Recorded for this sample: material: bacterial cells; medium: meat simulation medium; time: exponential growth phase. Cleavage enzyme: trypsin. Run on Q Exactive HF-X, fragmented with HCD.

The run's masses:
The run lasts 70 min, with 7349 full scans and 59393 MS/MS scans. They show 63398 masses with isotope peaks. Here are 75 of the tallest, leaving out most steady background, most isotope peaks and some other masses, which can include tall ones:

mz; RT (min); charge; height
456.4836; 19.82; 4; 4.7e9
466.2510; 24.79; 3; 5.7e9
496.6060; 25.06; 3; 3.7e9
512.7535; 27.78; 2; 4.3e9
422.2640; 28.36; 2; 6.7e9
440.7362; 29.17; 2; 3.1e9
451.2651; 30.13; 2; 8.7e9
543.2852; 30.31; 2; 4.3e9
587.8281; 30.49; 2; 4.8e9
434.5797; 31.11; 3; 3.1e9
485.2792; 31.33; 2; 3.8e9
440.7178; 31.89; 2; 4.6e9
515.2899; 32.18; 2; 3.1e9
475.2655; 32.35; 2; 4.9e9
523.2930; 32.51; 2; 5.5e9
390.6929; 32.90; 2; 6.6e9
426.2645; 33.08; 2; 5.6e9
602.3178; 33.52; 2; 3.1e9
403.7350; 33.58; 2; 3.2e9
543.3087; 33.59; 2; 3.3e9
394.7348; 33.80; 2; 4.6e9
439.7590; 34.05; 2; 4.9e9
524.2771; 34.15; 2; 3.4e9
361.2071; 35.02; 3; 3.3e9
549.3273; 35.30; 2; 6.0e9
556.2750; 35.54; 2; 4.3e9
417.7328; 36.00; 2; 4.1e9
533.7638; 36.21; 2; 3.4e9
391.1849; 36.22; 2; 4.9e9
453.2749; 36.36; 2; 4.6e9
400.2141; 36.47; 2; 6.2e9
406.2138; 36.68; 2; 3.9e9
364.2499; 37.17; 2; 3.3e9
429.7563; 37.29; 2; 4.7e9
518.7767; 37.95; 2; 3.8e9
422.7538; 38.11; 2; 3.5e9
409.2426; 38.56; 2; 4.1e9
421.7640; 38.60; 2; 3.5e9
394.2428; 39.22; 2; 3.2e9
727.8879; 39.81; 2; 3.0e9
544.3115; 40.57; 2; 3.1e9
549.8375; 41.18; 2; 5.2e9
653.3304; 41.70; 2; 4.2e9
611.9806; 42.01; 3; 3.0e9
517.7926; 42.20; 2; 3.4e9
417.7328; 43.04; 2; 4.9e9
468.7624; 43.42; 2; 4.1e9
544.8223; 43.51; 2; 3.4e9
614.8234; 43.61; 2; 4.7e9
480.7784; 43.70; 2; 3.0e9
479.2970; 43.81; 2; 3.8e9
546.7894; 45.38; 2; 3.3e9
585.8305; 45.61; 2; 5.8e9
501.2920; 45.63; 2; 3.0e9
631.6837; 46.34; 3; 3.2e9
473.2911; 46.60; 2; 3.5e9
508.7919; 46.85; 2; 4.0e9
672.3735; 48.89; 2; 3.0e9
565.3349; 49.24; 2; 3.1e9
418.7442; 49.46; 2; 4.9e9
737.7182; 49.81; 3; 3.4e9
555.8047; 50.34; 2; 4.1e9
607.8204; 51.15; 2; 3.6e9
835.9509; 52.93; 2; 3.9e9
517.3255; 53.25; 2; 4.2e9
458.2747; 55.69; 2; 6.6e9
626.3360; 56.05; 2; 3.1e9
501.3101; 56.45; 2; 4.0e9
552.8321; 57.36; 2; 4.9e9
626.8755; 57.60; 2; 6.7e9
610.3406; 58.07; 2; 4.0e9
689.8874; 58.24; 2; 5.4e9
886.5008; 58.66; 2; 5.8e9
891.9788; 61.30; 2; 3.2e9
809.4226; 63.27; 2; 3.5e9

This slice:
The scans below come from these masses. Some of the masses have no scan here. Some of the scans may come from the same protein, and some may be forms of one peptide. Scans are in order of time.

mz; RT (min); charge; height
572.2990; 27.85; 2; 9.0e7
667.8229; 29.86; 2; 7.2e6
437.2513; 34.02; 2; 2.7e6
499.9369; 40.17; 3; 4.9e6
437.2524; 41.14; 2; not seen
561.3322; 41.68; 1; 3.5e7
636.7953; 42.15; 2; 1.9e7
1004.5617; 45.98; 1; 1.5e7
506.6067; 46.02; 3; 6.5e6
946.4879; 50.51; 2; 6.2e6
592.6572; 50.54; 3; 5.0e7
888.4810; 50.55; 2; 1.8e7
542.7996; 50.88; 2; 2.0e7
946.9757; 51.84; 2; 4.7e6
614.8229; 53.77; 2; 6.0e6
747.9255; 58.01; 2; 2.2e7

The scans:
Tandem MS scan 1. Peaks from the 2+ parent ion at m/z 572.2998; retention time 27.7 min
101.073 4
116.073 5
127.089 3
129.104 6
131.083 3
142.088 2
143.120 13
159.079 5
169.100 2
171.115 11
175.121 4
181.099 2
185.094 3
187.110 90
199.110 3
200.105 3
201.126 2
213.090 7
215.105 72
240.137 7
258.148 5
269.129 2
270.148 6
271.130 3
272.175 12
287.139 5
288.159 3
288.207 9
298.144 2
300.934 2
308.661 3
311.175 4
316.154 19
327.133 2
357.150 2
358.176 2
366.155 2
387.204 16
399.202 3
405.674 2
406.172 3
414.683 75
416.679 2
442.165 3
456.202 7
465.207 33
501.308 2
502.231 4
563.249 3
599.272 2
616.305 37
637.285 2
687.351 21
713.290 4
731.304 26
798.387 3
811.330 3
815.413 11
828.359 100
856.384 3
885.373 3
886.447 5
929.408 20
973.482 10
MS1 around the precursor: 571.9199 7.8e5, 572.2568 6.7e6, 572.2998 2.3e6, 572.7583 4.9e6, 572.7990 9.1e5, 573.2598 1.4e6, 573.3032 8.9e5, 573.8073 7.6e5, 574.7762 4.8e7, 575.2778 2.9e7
Best hit: GISAQAPENTR [high]
Annotated peaks: 101.073 imm. Q; 143.120 a(2); 171.115 b(2); 175.121 y(1); 240.137 b(3)-H2O; 258.148 b(3); 308.661 y(5) 2+; 311.175 b(4)-H2O; 399.202 y(7)-H2O 2+; 502.231 y(4)-NH3; 616.305 y(5); 687.351 y(6); 798.387 y(7)-NH3; 815.413 y(7); 886.447 y(8); 973.482 y(9)
Probable co-eluting peptide: DVTPDNDDRP (2+), giving 116.073 y(1); 215.105 b(2); 272.175 y(2); 316.154 b(3); 387.204 y(3); 731.304 y(6); 828.359 y(7); 929.408 y(8)

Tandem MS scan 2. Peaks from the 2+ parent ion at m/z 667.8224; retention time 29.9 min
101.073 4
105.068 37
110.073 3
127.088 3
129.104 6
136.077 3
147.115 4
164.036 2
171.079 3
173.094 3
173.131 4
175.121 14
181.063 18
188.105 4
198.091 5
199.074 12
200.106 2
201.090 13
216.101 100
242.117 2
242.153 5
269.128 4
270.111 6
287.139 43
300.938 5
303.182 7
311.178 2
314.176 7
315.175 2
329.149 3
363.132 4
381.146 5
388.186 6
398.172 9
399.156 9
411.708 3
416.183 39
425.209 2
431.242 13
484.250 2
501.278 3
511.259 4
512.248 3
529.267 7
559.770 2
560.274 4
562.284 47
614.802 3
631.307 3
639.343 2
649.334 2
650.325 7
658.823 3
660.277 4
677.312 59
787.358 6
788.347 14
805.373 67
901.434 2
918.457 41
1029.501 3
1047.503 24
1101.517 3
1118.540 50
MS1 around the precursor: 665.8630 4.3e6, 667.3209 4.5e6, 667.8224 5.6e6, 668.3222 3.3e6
Best hit: no peptide assigned

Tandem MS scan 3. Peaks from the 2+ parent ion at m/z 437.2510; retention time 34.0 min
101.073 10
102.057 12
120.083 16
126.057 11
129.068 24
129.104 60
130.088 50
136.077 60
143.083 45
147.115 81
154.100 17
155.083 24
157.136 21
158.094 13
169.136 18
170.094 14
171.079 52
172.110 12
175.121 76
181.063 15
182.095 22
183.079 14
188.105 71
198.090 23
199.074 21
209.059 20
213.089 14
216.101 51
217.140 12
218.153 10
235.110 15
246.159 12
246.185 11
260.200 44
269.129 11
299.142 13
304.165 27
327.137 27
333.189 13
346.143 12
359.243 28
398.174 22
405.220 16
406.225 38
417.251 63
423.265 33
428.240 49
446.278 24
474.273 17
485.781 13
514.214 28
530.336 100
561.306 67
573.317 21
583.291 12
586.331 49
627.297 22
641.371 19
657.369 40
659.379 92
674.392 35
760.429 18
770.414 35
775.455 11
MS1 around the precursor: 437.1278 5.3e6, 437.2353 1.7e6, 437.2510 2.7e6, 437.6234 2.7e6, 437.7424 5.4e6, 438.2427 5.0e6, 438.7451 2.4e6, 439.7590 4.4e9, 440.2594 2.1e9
Best hit: QAISDLAR [high]
Annotated peaks: 101.073 a(1); 158.094 y(1)-NH3; 172.110 a(2); 175.121 y(1); 182.095 b(2)-H2O; 183.079 b(2)-NH3; 246.159 y(2); 359.243 y(3); 428.240 parent-H2O 2+; 474.273 y(4); 561.306 y(5); 657.369 y(6)-NH3; 674.392 y(6)
Probable co-eluting peptide: NTELLER (2+), giving 216.101 b(2); 304.165 y(2); 417.251 y(3); 530.336 y(4); 659.379 y(5); 760.429 y(6)

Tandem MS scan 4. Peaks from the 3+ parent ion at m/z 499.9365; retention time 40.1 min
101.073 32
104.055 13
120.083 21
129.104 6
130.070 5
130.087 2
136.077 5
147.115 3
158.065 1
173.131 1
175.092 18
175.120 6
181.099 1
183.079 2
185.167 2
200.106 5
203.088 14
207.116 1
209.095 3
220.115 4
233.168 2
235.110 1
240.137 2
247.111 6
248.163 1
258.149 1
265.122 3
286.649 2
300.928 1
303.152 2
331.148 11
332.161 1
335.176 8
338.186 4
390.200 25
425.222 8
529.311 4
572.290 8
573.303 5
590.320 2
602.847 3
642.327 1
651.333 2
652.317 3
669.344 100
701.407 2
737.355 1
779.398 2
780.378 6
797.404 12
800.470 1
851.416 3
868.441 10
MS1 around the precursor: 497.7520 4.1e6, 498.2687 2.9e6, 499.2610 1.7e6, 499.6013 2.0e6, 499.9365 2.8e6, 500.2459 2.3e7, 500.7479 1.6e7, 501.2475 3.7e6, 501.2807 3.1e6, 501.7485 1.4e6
Best hit: EYFGSLVKPTNNK picked at isotope +1 [fairly high]
Annotated peaks: 120.083 imm. F; 129.104 y(1)-H2O; 130.087 y(1)-NH3; 136.077 imm. Y; 147.115 y(1); 265.122 a(2); 529.311 y(10) 2+; 573.303 y(5); 602.847 y(11) 2+; 701.407 y(6); 800.470 y(7)

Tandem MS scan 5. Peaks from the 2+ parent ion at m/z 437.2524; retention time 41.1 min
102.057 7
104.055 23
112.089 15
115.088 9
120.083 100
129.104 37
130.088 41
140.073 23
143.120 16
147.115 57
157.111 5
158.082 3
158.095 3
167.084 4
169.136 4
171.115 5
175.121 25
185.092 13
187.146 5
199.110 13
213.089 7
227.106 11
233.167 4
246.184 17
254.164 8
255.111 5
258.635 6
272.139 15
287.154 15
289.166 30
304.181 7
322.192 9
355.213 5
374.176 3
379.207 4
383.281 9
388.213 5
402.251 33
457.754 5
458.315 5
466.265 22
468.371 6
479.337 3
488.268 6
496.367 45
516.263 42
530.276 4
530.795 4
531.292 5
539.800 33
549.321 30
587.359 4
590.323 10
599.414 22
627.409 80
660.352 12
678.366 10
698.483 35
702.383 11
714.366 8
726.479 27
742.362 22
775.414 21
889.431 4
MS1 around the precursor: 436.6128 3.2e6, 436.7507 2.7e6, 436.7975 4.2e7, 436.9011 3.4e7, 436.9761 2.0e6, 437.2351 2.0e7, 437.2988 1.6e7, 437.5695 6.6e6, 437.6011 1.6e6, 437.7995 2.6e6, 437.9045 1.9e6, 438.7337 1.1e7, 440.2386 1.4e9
Best hit: GLDEGIIR picked at isotope +1 [medium]
Annotated peaks: 102.057 imm. E; 112.089 imm. R-NH3; 143.120 a(2); 157.111 y(1)-H2O; 158.095 y(1)-NH3; 171.115 b(2); 175.121 y(1); 383.281 y(3)-H2O; 458.315 y(4); 587.359 y(5); 702.383 y(6)

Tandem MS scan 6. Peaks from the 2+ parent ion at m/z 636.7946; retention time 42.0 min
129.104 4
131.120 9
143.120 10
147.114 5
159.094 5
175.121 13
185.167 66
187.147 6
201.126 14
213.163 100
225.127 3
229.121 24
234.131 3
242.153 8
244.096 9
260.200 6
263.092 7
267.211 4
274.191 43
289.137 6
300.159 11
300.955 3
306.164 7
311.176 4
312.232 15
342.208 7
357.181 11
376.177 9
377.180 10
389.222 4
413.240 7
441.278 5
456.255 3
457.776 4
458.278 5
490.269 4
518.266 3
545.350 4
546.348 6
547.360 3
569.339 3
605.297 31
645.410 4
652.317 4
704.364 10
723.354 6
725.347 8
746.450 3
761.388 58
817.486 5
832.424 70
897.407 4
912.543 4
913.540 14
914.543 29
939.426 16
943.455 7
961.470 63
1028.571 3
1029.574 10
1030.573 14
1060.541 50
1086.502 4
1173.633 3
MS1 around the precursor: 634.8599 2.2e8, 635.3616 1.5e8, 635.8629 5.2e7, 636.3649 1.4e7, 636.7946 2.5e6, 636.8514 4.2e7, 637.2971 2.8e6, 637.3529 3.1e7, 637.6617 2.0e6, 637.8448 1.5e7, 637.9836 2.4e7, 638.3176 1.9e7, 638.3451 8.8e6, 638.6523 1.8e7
Best hit: WFSEAYANER [fairly high]
Annotated peaks: 159.094 imm. W; 175.121 y(1); 306.164 a(2); 652.317 y(5); 723.354 y(6); 939.426 y(8); 1086.502 y(9)
Probable co-eluting peptide: VLVEAGVSEDVR (2+), giving 213.163 b(2); 274.191 y(2); 312.232 b(3); 389.222 y(3); 441.278 b(4); 518.266 y(4); 569.339 b(6); 605.297 y(5); 704.364 y(6); 761.388 y(7); 832.424 y(8); 961.470 y(9); 1060.541 y(10); 1173.633 y(11)

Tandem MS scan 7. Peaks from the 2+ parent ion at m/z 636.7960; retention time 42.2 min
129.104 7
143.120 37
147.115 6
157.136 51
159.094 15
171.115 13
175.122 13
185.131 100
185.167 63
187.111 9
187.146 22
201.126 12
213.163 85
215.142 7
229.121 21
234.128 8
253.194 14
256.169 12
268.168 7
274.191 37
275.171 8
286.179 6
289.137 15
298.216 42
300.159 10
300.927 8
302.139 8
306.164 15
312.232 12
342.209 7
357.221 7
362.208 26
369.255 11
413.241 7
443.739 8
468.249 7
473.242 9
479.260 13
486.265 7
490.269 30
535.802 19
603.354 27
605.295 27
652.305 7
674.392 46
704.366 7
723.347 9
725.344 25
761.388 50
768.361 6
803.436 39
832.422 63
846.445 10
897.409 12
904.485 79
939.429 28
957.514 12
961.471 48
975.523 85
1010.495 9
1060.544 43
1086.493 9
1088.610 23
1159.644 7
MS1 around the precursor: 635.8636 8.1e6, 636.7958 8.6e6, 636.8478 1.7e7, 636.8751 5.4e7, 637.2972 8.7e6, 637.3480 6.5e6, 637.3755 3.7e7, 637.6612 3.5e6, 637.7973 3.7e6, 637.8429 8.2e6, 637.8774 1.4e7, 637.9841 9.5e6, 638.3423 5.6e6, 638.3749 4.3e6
Same precursor as scan 6 and at about the same time. Shared peaks include that scan's y(1), y(5), y(6), y(8) and y(9).
Best hit: WFSEAYANER [fairly high]
Annotated peaks: 159.094 imm. W; 175.122 y(1); 306.164 a(2); 652.305 y(5); 723.347 y(6); 939.429 y(8); 1086.493 y(9)
Probable co-eluting peptide: LAIATEAIQSGAK (2+), giving 147.115 y(1); 185.131 b(2); 275.171 y(3); 298.216 b(3); 362.208 y(4); 369.255 b(4); 490.269 y(5); 603.354 y(6); 674.392 y(7); 803.436 y(8); 904.485 y(9); 975.523 y(10); 1088.610 y(11); 1159.644 y(12)

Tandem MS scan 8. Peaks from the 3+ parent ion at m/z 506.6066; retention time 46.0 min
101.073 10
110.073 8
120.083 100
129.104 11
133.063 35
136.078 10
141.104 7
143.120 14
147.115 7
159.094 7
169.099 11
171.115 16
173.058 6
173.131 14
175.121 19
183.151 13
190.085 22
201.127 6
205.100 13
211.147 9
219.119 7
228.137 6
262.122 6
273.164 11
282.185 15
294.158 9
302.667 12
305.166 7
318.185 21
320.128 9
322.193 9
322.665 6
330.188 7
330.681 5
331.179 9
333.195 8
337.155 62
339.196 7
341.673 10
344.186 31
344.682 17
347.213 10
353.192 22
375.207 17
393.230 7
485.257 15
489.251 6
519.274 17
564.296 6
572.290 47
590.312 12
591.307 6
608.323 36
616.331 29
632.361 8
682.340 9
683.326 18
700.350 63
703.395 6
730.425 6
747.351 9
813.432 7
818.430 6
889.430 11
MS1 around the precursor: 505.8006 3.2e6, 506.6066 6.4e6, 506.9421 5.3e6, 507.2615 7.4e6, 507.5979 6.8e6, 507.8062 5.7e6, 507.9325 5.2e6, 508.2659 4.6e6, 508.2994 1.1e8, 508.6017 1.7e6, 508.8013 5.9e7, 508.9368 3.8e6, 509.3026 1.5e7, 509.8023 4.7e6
Best hit: GVHVNTPIQSYFR [high]
Annotated peaks: 101.073 imm. Q; 110.073 imm. H; 120.083 imm. F; 129.104 a(2); 136.078 imm. Y; 175.121 y(1); 183.151 internal PI-CO; 211.147 internal PI; 294.158 b(3); 305.166 y(2)-NH3; 322.193 y(2); 341.673 y(5)-H2O 2+; 344.186 b(7)-H2O 2+; 344.682 b(7)-NH3 2+; 353.192 b(7) 2+; 393.230 b(4); 485.257 y(3); 572.290 y(4); 590.312 b(6)-H2O; 608.323 b(6); 682.340 y(5)-H2O; 683.326 y(5)-NH3; 700.350 y(5); 813.432 y(6)

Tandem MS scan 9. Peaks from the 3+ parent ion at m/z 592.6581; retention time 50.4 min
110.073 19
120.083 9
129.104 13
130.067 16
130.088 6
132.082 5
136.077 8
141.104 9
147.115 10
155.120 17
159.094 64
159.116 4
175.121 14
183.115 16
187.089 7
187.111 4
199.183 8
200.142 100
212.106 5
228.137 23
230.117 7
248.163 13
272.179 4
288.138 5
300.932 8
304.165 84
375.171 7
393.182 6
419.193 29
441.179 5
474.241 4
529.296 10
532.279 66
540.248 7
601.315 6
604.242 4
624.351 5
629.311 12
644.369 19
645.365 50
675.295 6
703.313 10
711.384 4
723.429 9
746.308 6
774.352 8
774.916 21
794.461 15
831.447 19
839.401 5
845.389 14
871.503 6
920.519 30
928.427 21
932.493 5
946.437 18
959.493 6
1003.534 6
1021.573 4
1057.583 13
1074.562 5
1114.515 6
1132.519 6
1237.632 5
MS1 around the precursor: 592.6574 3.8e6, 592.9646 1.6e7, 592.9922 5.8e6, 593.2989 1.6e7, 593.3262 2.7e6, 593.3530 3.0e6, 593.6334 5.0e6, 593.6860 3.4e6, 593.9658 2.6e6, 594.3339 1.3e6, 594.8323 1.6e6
Best hit: NIGATYVHPDVTFLTK [fairly high]
Annotated peaks: 110.073 imm. H; 120.083 imm. F; 129.104 y(1)-H2O; 130.088 y(1)-NH3; 136.077 imm. Y; 147.115 y(1); 200.142 a(2); 212.106 internal GAT-H2O; 228.137 b(2); 230.117 internal GAT; 248.163 y(2); 393.182 internal GATY; 529.296 y(9) 2+; 774.916 y(14) 2+; 920.519 y(8); 1057.583 y(9)
Probable co-eluting peptide: VSDTHYAATWLLDER (3+), giving 175.121 y(1); 187.111 b(2); 304.165 y(2); 419.193 y(3); 532.279 y(4); 540.248 b(5); 645.365 y(5); 703.313 b(6); 774.352 b(7); 831.447 y(6); 845.389 b(8); 932.493 y(7); 946.437 b(9); 1003.534 y(8); 1132.519 b(10); 1237.632 y(10)

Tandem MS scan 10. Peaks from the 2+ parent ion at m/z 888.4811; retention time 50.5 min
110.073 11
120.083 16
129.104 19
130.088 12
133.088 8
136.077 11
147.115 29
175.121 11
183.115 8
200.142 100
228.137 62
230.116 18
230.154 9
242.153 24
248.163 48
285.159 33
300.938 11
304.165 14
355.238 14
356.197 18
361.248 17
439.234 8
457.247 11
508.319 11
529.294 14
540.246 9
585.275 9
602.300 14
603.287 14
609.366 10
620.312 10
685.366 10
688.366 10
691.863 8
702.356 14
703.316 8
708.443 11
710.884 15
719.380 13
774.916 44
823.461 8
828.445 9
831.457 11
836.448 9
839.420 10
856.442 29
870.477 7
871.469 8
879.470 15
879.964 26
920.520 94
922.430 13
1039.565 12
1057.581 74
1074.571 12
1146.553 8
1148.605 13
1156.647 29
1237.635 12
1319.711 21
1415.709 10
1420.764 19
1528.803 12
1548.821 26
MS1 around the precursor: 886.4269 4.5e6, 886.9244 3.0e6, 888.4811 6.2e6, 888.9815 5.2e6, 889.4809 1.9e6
Same neutral mass as scan 9, in a different charge state and at about the same time. Shared peaks include scan 9's b(2), y(1), y(2), y(8), y(9), y(9) 2+ and y(14) 2+.
Best hit: NIGATYVHPDVTFLTK [high]
Annotated peaks: 110.073 imm. H; 120.083 imm. F; 129.104 y(1)-H2O; 130.088 y(1)-NH3; 136.077 imm. Y; 147.115 y(1); 200.142 a(2); 228.137 b(2); 230.116 internal GAT; 230.154 y(2)-H2O; 242.153 internal IGA; 248.163 y(2); 285.159 b(3); 356.197 b(4); 361.248 y(3); 439.234 b(5)-H2O; 457.247 b(5); 508.319 y(4); 529.294 y(9) 2+; 602.300 b(6)-H2O; 603.287 b(6)-NH3; 609.366 y(5); 620.312 b(6); 702.356 b(7)-NH3; 708.443 y(6); 710.884 y(12) 2+; 719.380 b(7); 774.916 y(14) 2+; 823.461 y(7); 828.445 a(8); 831.457 y(15) 2+; 839.420 b(8)-NH3; 856.442 b(8); 879.470 parent-H2O 2+; 879.964 parent-NH3 2+; 920.520 y(8); 1039.565 y(9)-H2O; 1057.581 y(9); 1156.647 y(10); 1319.711 y(11); 1415.709 b(13); 1420.764 y(12); 1528.803 b(14); 1548.821 y(14)
Probable co-eluting peptide: VSDTHYAATWLLDER (2+), giving 175.121 y(1); 304.165 y(2); 540.246 b(5); 703.316 b(6); 1074.571 y(9); 1237.635 y(10)

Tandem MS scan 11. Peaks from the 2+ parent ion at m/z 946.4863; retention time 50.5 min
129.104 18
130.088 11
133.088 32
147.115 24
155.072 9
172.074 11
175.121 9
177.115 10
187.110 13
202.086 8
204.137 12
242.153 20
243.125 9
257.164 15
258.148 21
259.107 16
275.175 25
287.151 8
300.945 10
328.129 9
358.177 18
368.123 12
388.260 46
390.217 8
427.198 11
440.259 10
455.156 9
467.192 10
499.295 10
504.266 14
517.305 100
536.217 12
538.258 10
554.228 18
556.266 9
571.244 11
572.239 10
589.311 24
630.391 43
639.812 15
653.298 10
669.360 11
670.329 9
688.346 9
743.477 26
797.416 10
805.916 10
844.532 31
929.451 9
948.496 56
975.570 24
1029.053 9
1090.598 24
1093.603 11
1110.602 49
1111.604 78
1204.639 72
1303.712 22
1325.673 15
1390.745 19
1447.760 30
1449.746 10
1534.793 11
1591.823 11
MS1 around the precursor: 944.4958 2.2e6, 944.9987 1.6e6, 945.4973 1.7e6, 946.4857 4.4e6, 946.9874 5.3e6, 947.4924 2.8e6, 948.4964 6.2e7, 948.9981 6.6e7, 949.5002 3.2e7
Best hit: VSNGSGSVNDMTLIELQK [high]
Annotated peaks: 129.104 y(1)-H2O; 130.088 y(1)-NH3; 147.115 y(1); 172.074 internal NG; 187.110 b(2); 202.086 internal SN; 242.153 internal LQ; 257.164 y(2)-H2O; 258.148 y(2)-NH3; 259.107 internal SNG; 275.175 y(2); 358.177 b(4); 388.260 y(3); 427.198 b(5)-H2O; 499.295 y(4)-H2O; 517.305 y(4); 572.239 b(7)-NH3; 630.391 y(5); 670.329 b(8)-H2O; 743.477 y(6); 844.532 y(7); 975.570 y(8); 1090.598 y(9); 1204.639 y(10); 1303.712 y(11); 1390.745 y(12); 1447.760 y(13); 1534.793 y(14); 1591.823 y(15)

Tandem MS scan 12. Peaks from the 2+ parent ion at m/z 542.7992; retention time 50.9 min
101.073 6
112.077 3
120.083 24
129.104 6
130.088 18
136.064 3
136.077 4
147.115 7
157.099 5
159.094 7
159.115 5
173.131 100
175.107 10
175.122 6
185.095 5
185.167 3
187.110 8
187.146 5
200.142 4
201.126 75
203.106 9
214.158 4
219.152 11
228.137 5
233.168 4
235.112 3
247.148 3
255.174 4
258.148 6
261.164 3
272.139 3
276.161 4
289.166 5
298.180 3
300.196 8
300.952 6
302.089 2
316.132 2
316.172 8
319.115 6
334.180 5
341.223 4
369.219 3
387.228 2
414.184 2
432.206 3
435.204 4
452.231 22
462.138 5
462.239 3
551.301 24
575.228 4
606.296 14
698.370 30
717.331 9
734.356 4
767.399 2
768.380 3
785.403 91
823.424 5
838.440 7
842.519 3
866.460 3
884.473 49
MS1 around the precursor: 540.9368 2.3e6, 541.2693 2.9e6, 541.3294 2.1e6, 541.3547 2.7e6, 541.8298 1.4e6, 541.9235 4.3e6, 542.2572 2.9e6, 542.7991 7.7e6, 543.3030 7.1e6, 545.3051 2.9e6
Best hit: no confident match

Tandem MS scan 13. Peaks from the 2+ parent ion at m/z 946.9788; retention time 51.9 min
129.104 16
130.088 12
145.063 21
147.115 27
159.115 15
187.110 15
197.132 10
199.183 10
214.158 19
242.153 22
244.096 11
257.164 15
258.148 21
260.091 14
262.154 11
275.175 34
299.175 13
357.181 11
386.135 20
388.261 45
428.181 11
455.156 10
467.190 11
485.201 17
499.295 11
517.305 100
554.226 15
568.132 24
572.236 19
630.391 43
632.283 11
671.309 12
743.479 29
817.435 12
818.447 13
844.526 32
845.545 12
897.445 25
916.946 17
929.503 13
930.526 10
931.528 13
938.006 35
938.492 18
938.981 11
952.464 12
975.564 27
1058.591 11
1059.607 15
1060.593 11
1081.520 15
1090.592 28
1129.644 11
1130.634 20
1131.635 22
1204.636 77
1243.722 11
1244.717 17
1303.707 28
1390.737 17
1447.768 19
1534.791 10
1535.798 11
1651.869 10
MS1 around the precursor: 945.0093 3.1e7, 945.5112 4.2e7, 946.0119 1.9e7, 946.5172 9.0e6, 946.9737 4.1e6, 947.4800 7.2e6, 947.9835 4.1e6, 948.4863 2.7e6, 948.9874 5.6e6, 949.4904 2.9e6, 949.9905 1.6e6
Compared with scan 11, the neutral mass is about 0.98 Da heavier. Recurring here: scan 11's y(7), y(8), y(9), y(10), y(11), y(12), y(13) and y(14).
Best hit: VSN(+0.98)GSGSVNDMTLIELQK [fairly high]
Annotated peaks: 129.104 y(1)-H2O; 130.088 y(1)-NH3; 145.063 internal GS; 147.115 y(1); 159.115 a(2); 187.110 b(2); 214.158 internal LQ-CO; 242.153 internal LQ; 257.164 y(2)-H2O; 258.148 y(2)-NH3; 260.091 internal SN(+0.98)G; 275.175 y(2); 388.261 y(3); 428.181 b(5)-H2O; 485.201 b(6)-H2O; 499.295 y(4)-H2O; 517.305 y(4); 572.236 b(7)-H2O; 630.391 y(5); 671.309 b(8)-H2O; 743.479 y(6); 844.526 y(7); 897.445 y(17) 2+; 975.564 y(8); 1090.592 y(9); 1204.636 y(10); 1303.707 y(11); 1390.737 y(12); 1447.768 y(13); 1534.791 y(14); 1535.798 y(14) 13C

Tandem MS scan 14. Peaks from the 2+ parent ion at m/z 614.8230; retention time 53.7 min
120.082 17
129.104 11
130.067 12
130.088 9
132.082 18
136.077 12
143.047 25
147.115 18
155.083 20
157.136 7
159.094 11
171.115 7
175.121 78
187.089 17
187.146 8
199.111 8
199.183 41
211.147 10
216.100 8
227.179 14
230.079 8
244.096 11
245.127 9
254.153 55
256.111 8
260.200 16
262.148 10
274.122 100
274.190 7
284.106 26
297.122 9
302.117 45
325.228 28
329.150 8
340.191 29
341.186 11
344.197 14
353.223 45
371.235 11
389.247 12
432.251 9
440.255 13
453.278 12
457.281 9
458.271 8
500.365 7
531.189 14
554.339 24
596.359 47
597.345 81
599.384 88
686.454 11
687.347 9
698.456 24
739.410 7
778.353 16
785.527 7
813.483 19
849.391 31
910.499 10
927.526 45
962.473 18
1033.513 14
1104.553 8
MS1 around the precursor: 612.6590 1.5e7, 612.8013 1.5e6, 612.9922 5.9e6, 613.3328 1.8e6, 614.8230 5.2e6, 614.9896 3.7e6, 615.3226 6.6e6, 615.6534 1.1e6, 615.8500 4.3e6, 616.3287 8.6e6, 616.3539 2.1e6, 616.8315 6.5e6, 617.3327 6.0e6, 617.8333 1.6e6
Best hit: DWNDVPIELK [high]
Annotated peaks: 129.104 y(1)-H2O; 130.088 y(1)-NH3; 147.115 y(1); 159.094 imm. W; 260.200 y(2); 274.122 a(2); 284.106 b(2)-H2O; 302.117 b(2); 329.150 internal NDV; 340.191 internal PIE; 371.235 y(3)-H2O; 389.247 y(3); 453.278 internal PIEL; 531.189 b(4); 599.384 y(5); 698.456 y(6); 813.483 y(7); 910.499 y(8)-NH3; 927.526 y(8)

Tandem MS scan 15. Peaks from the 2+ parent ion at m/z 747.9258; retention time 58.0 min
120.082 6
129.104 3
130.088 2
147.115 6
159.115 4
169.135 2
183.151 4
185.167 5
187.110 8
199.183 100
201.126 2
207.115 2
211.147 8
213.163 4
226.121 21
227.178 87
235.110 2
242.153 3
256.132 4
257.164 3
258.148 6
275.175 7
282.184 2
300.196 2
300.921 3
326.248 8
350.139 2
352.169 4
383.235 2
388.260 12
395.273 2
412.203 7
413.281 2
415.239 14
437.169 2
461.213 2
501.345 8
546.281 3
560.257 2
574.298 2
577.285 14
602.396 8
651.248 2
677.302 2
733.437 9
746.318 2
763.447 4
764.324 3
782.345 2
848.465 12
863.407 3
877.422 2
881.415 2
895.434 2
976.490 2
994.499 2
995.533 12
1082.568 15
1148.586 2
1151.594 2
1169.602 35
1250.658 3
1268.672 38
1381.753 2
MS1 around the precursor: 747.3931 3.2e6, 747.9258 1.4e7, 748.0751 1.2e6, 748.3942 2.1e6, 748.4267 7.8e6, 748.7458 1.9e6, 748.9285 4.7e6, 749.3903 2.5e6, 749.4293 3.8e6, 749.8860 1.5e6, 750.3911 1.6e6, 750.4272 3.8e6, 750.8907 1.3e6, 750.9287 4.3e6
Best hit: IIVSSFDMTLLQK [high]
Annotated peaks: 120.082 imm. F; 129.104 y(1)-H2O; 130.088 y(1)-NH3; 147.115 y(1); 159.115 internal VS-CO; 185.167 internal IV-CO; 187.110 internal VS; 199.183 a(2); 207.115 internal SF-CO; 213.163 internal IV; 227.178 b(2); 235.110 internal SF; 242.153 internal LQ; 257.164 y(2)-H2O; 258.148 y(2)-NH3; 275.175 y(2); 282.184 internal IVS-H2O; 300.196 internal IVS; 326.248 b(3); 350.139 internal SFD; 388.260 y(3); 395.273 b(4)-H2O; 413.281 b(4); 437.169 internal SSFD; 461.213 internal DMTL; 501.345 y(4); 602.396 y(5); 733.437 y(6); 848.465 y(7); 976.490 b(9)-H2O; 994.499 b(9); 995.533 y(8); 1082.568 y(9); 1151.594 y(10)-H2O; 1169.602 y(10); 1250.658 y(11)-H2O; 1268.672 y(11); 1381.753 y(12)

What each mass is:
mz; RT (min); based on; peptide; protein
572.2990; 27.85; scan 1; GISAQAPENTR; Glycerophosphoryl diester phosphodiesterase (A0A9Q3SWE1)
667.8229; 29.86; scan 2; unknown; -
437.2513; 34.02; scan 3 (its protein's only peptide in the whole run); QAISDLAR; Sucrose permease, major facilitator superfamily (A0ABM9V5X0) (rests on one peptide)
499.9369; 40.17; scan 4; EYFGSLVKPTNNK picked at isotope +1; Iron-sulfur cluster assembly protein SufB (A0ABM9V7A9)
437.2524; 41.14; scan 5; GLDEGIIR picked at isotope +1 (uncertain); Iron-sulfur cluster assembly protein SufB (A0ABM9V7A9), if the peptide is right
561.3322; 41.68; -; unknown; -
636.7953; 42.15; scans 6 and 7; WFSEAYANER; Glycerophosphoryl diester phosphodiesterase (A0A9Q3SWE1)
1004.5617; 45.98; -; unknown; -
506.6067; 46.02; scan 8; GVHVNTPIQSYFR; Iron-sulfur cluster assembly protein SufB (A0ABM9V7A9)
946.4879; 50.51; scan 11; VSNGSGSVNDMTLIELQK; Glycerophosphoryl diester phosphodiesterase (A0A9Q3SWE1)
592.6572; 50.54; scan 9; NIGATYVHPDVTFLTK; Glycerophosphoryl diester phosphodiesterase (A0A9Q3SWE1)
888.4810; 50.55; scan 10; NIGATYVHPDVTFLTK; Glycerophosphoryl diester phosphodiesterase (A0A9Q3SWE1)
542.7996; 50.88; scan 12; unknown; -
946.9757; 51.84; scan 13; VSN(+0.98)GSGSVNDMTLIELQK; Glycerophosphoryl diester phosphodiesterase (A0A9Q3SWE1)
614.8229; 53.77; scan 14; DWNDVPIELK; Iron-sulfur cluster assembly protein SufB (A0ABM9V7A9)
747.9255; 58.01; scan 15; IIVSSFDMTLLQK; Glycerophosphoryl diester phosphodiesterase (A0A9Q3SWE1)

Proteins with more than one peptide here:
- Scans 1, 6, 7, 9, 10, 11, 13 and 15: 5 peptides of Glycerophosphoryl diester phosphodiesterase (KIJ12_02620, A0A9Q3SWE1). These scans cover residues 8-18, 55-72, 78-87, 138-150 and 178-193 of its 238 residues.
- Scans 4, 8 and 14: 3 peptides of Iron-sulfur cluster assembly protein SufB (C122C_1620, A0ABM9V7A9). These scans cover residues 102-111, 170-182 and 202-214 of its 476 residues. Scan 5 may belong here too.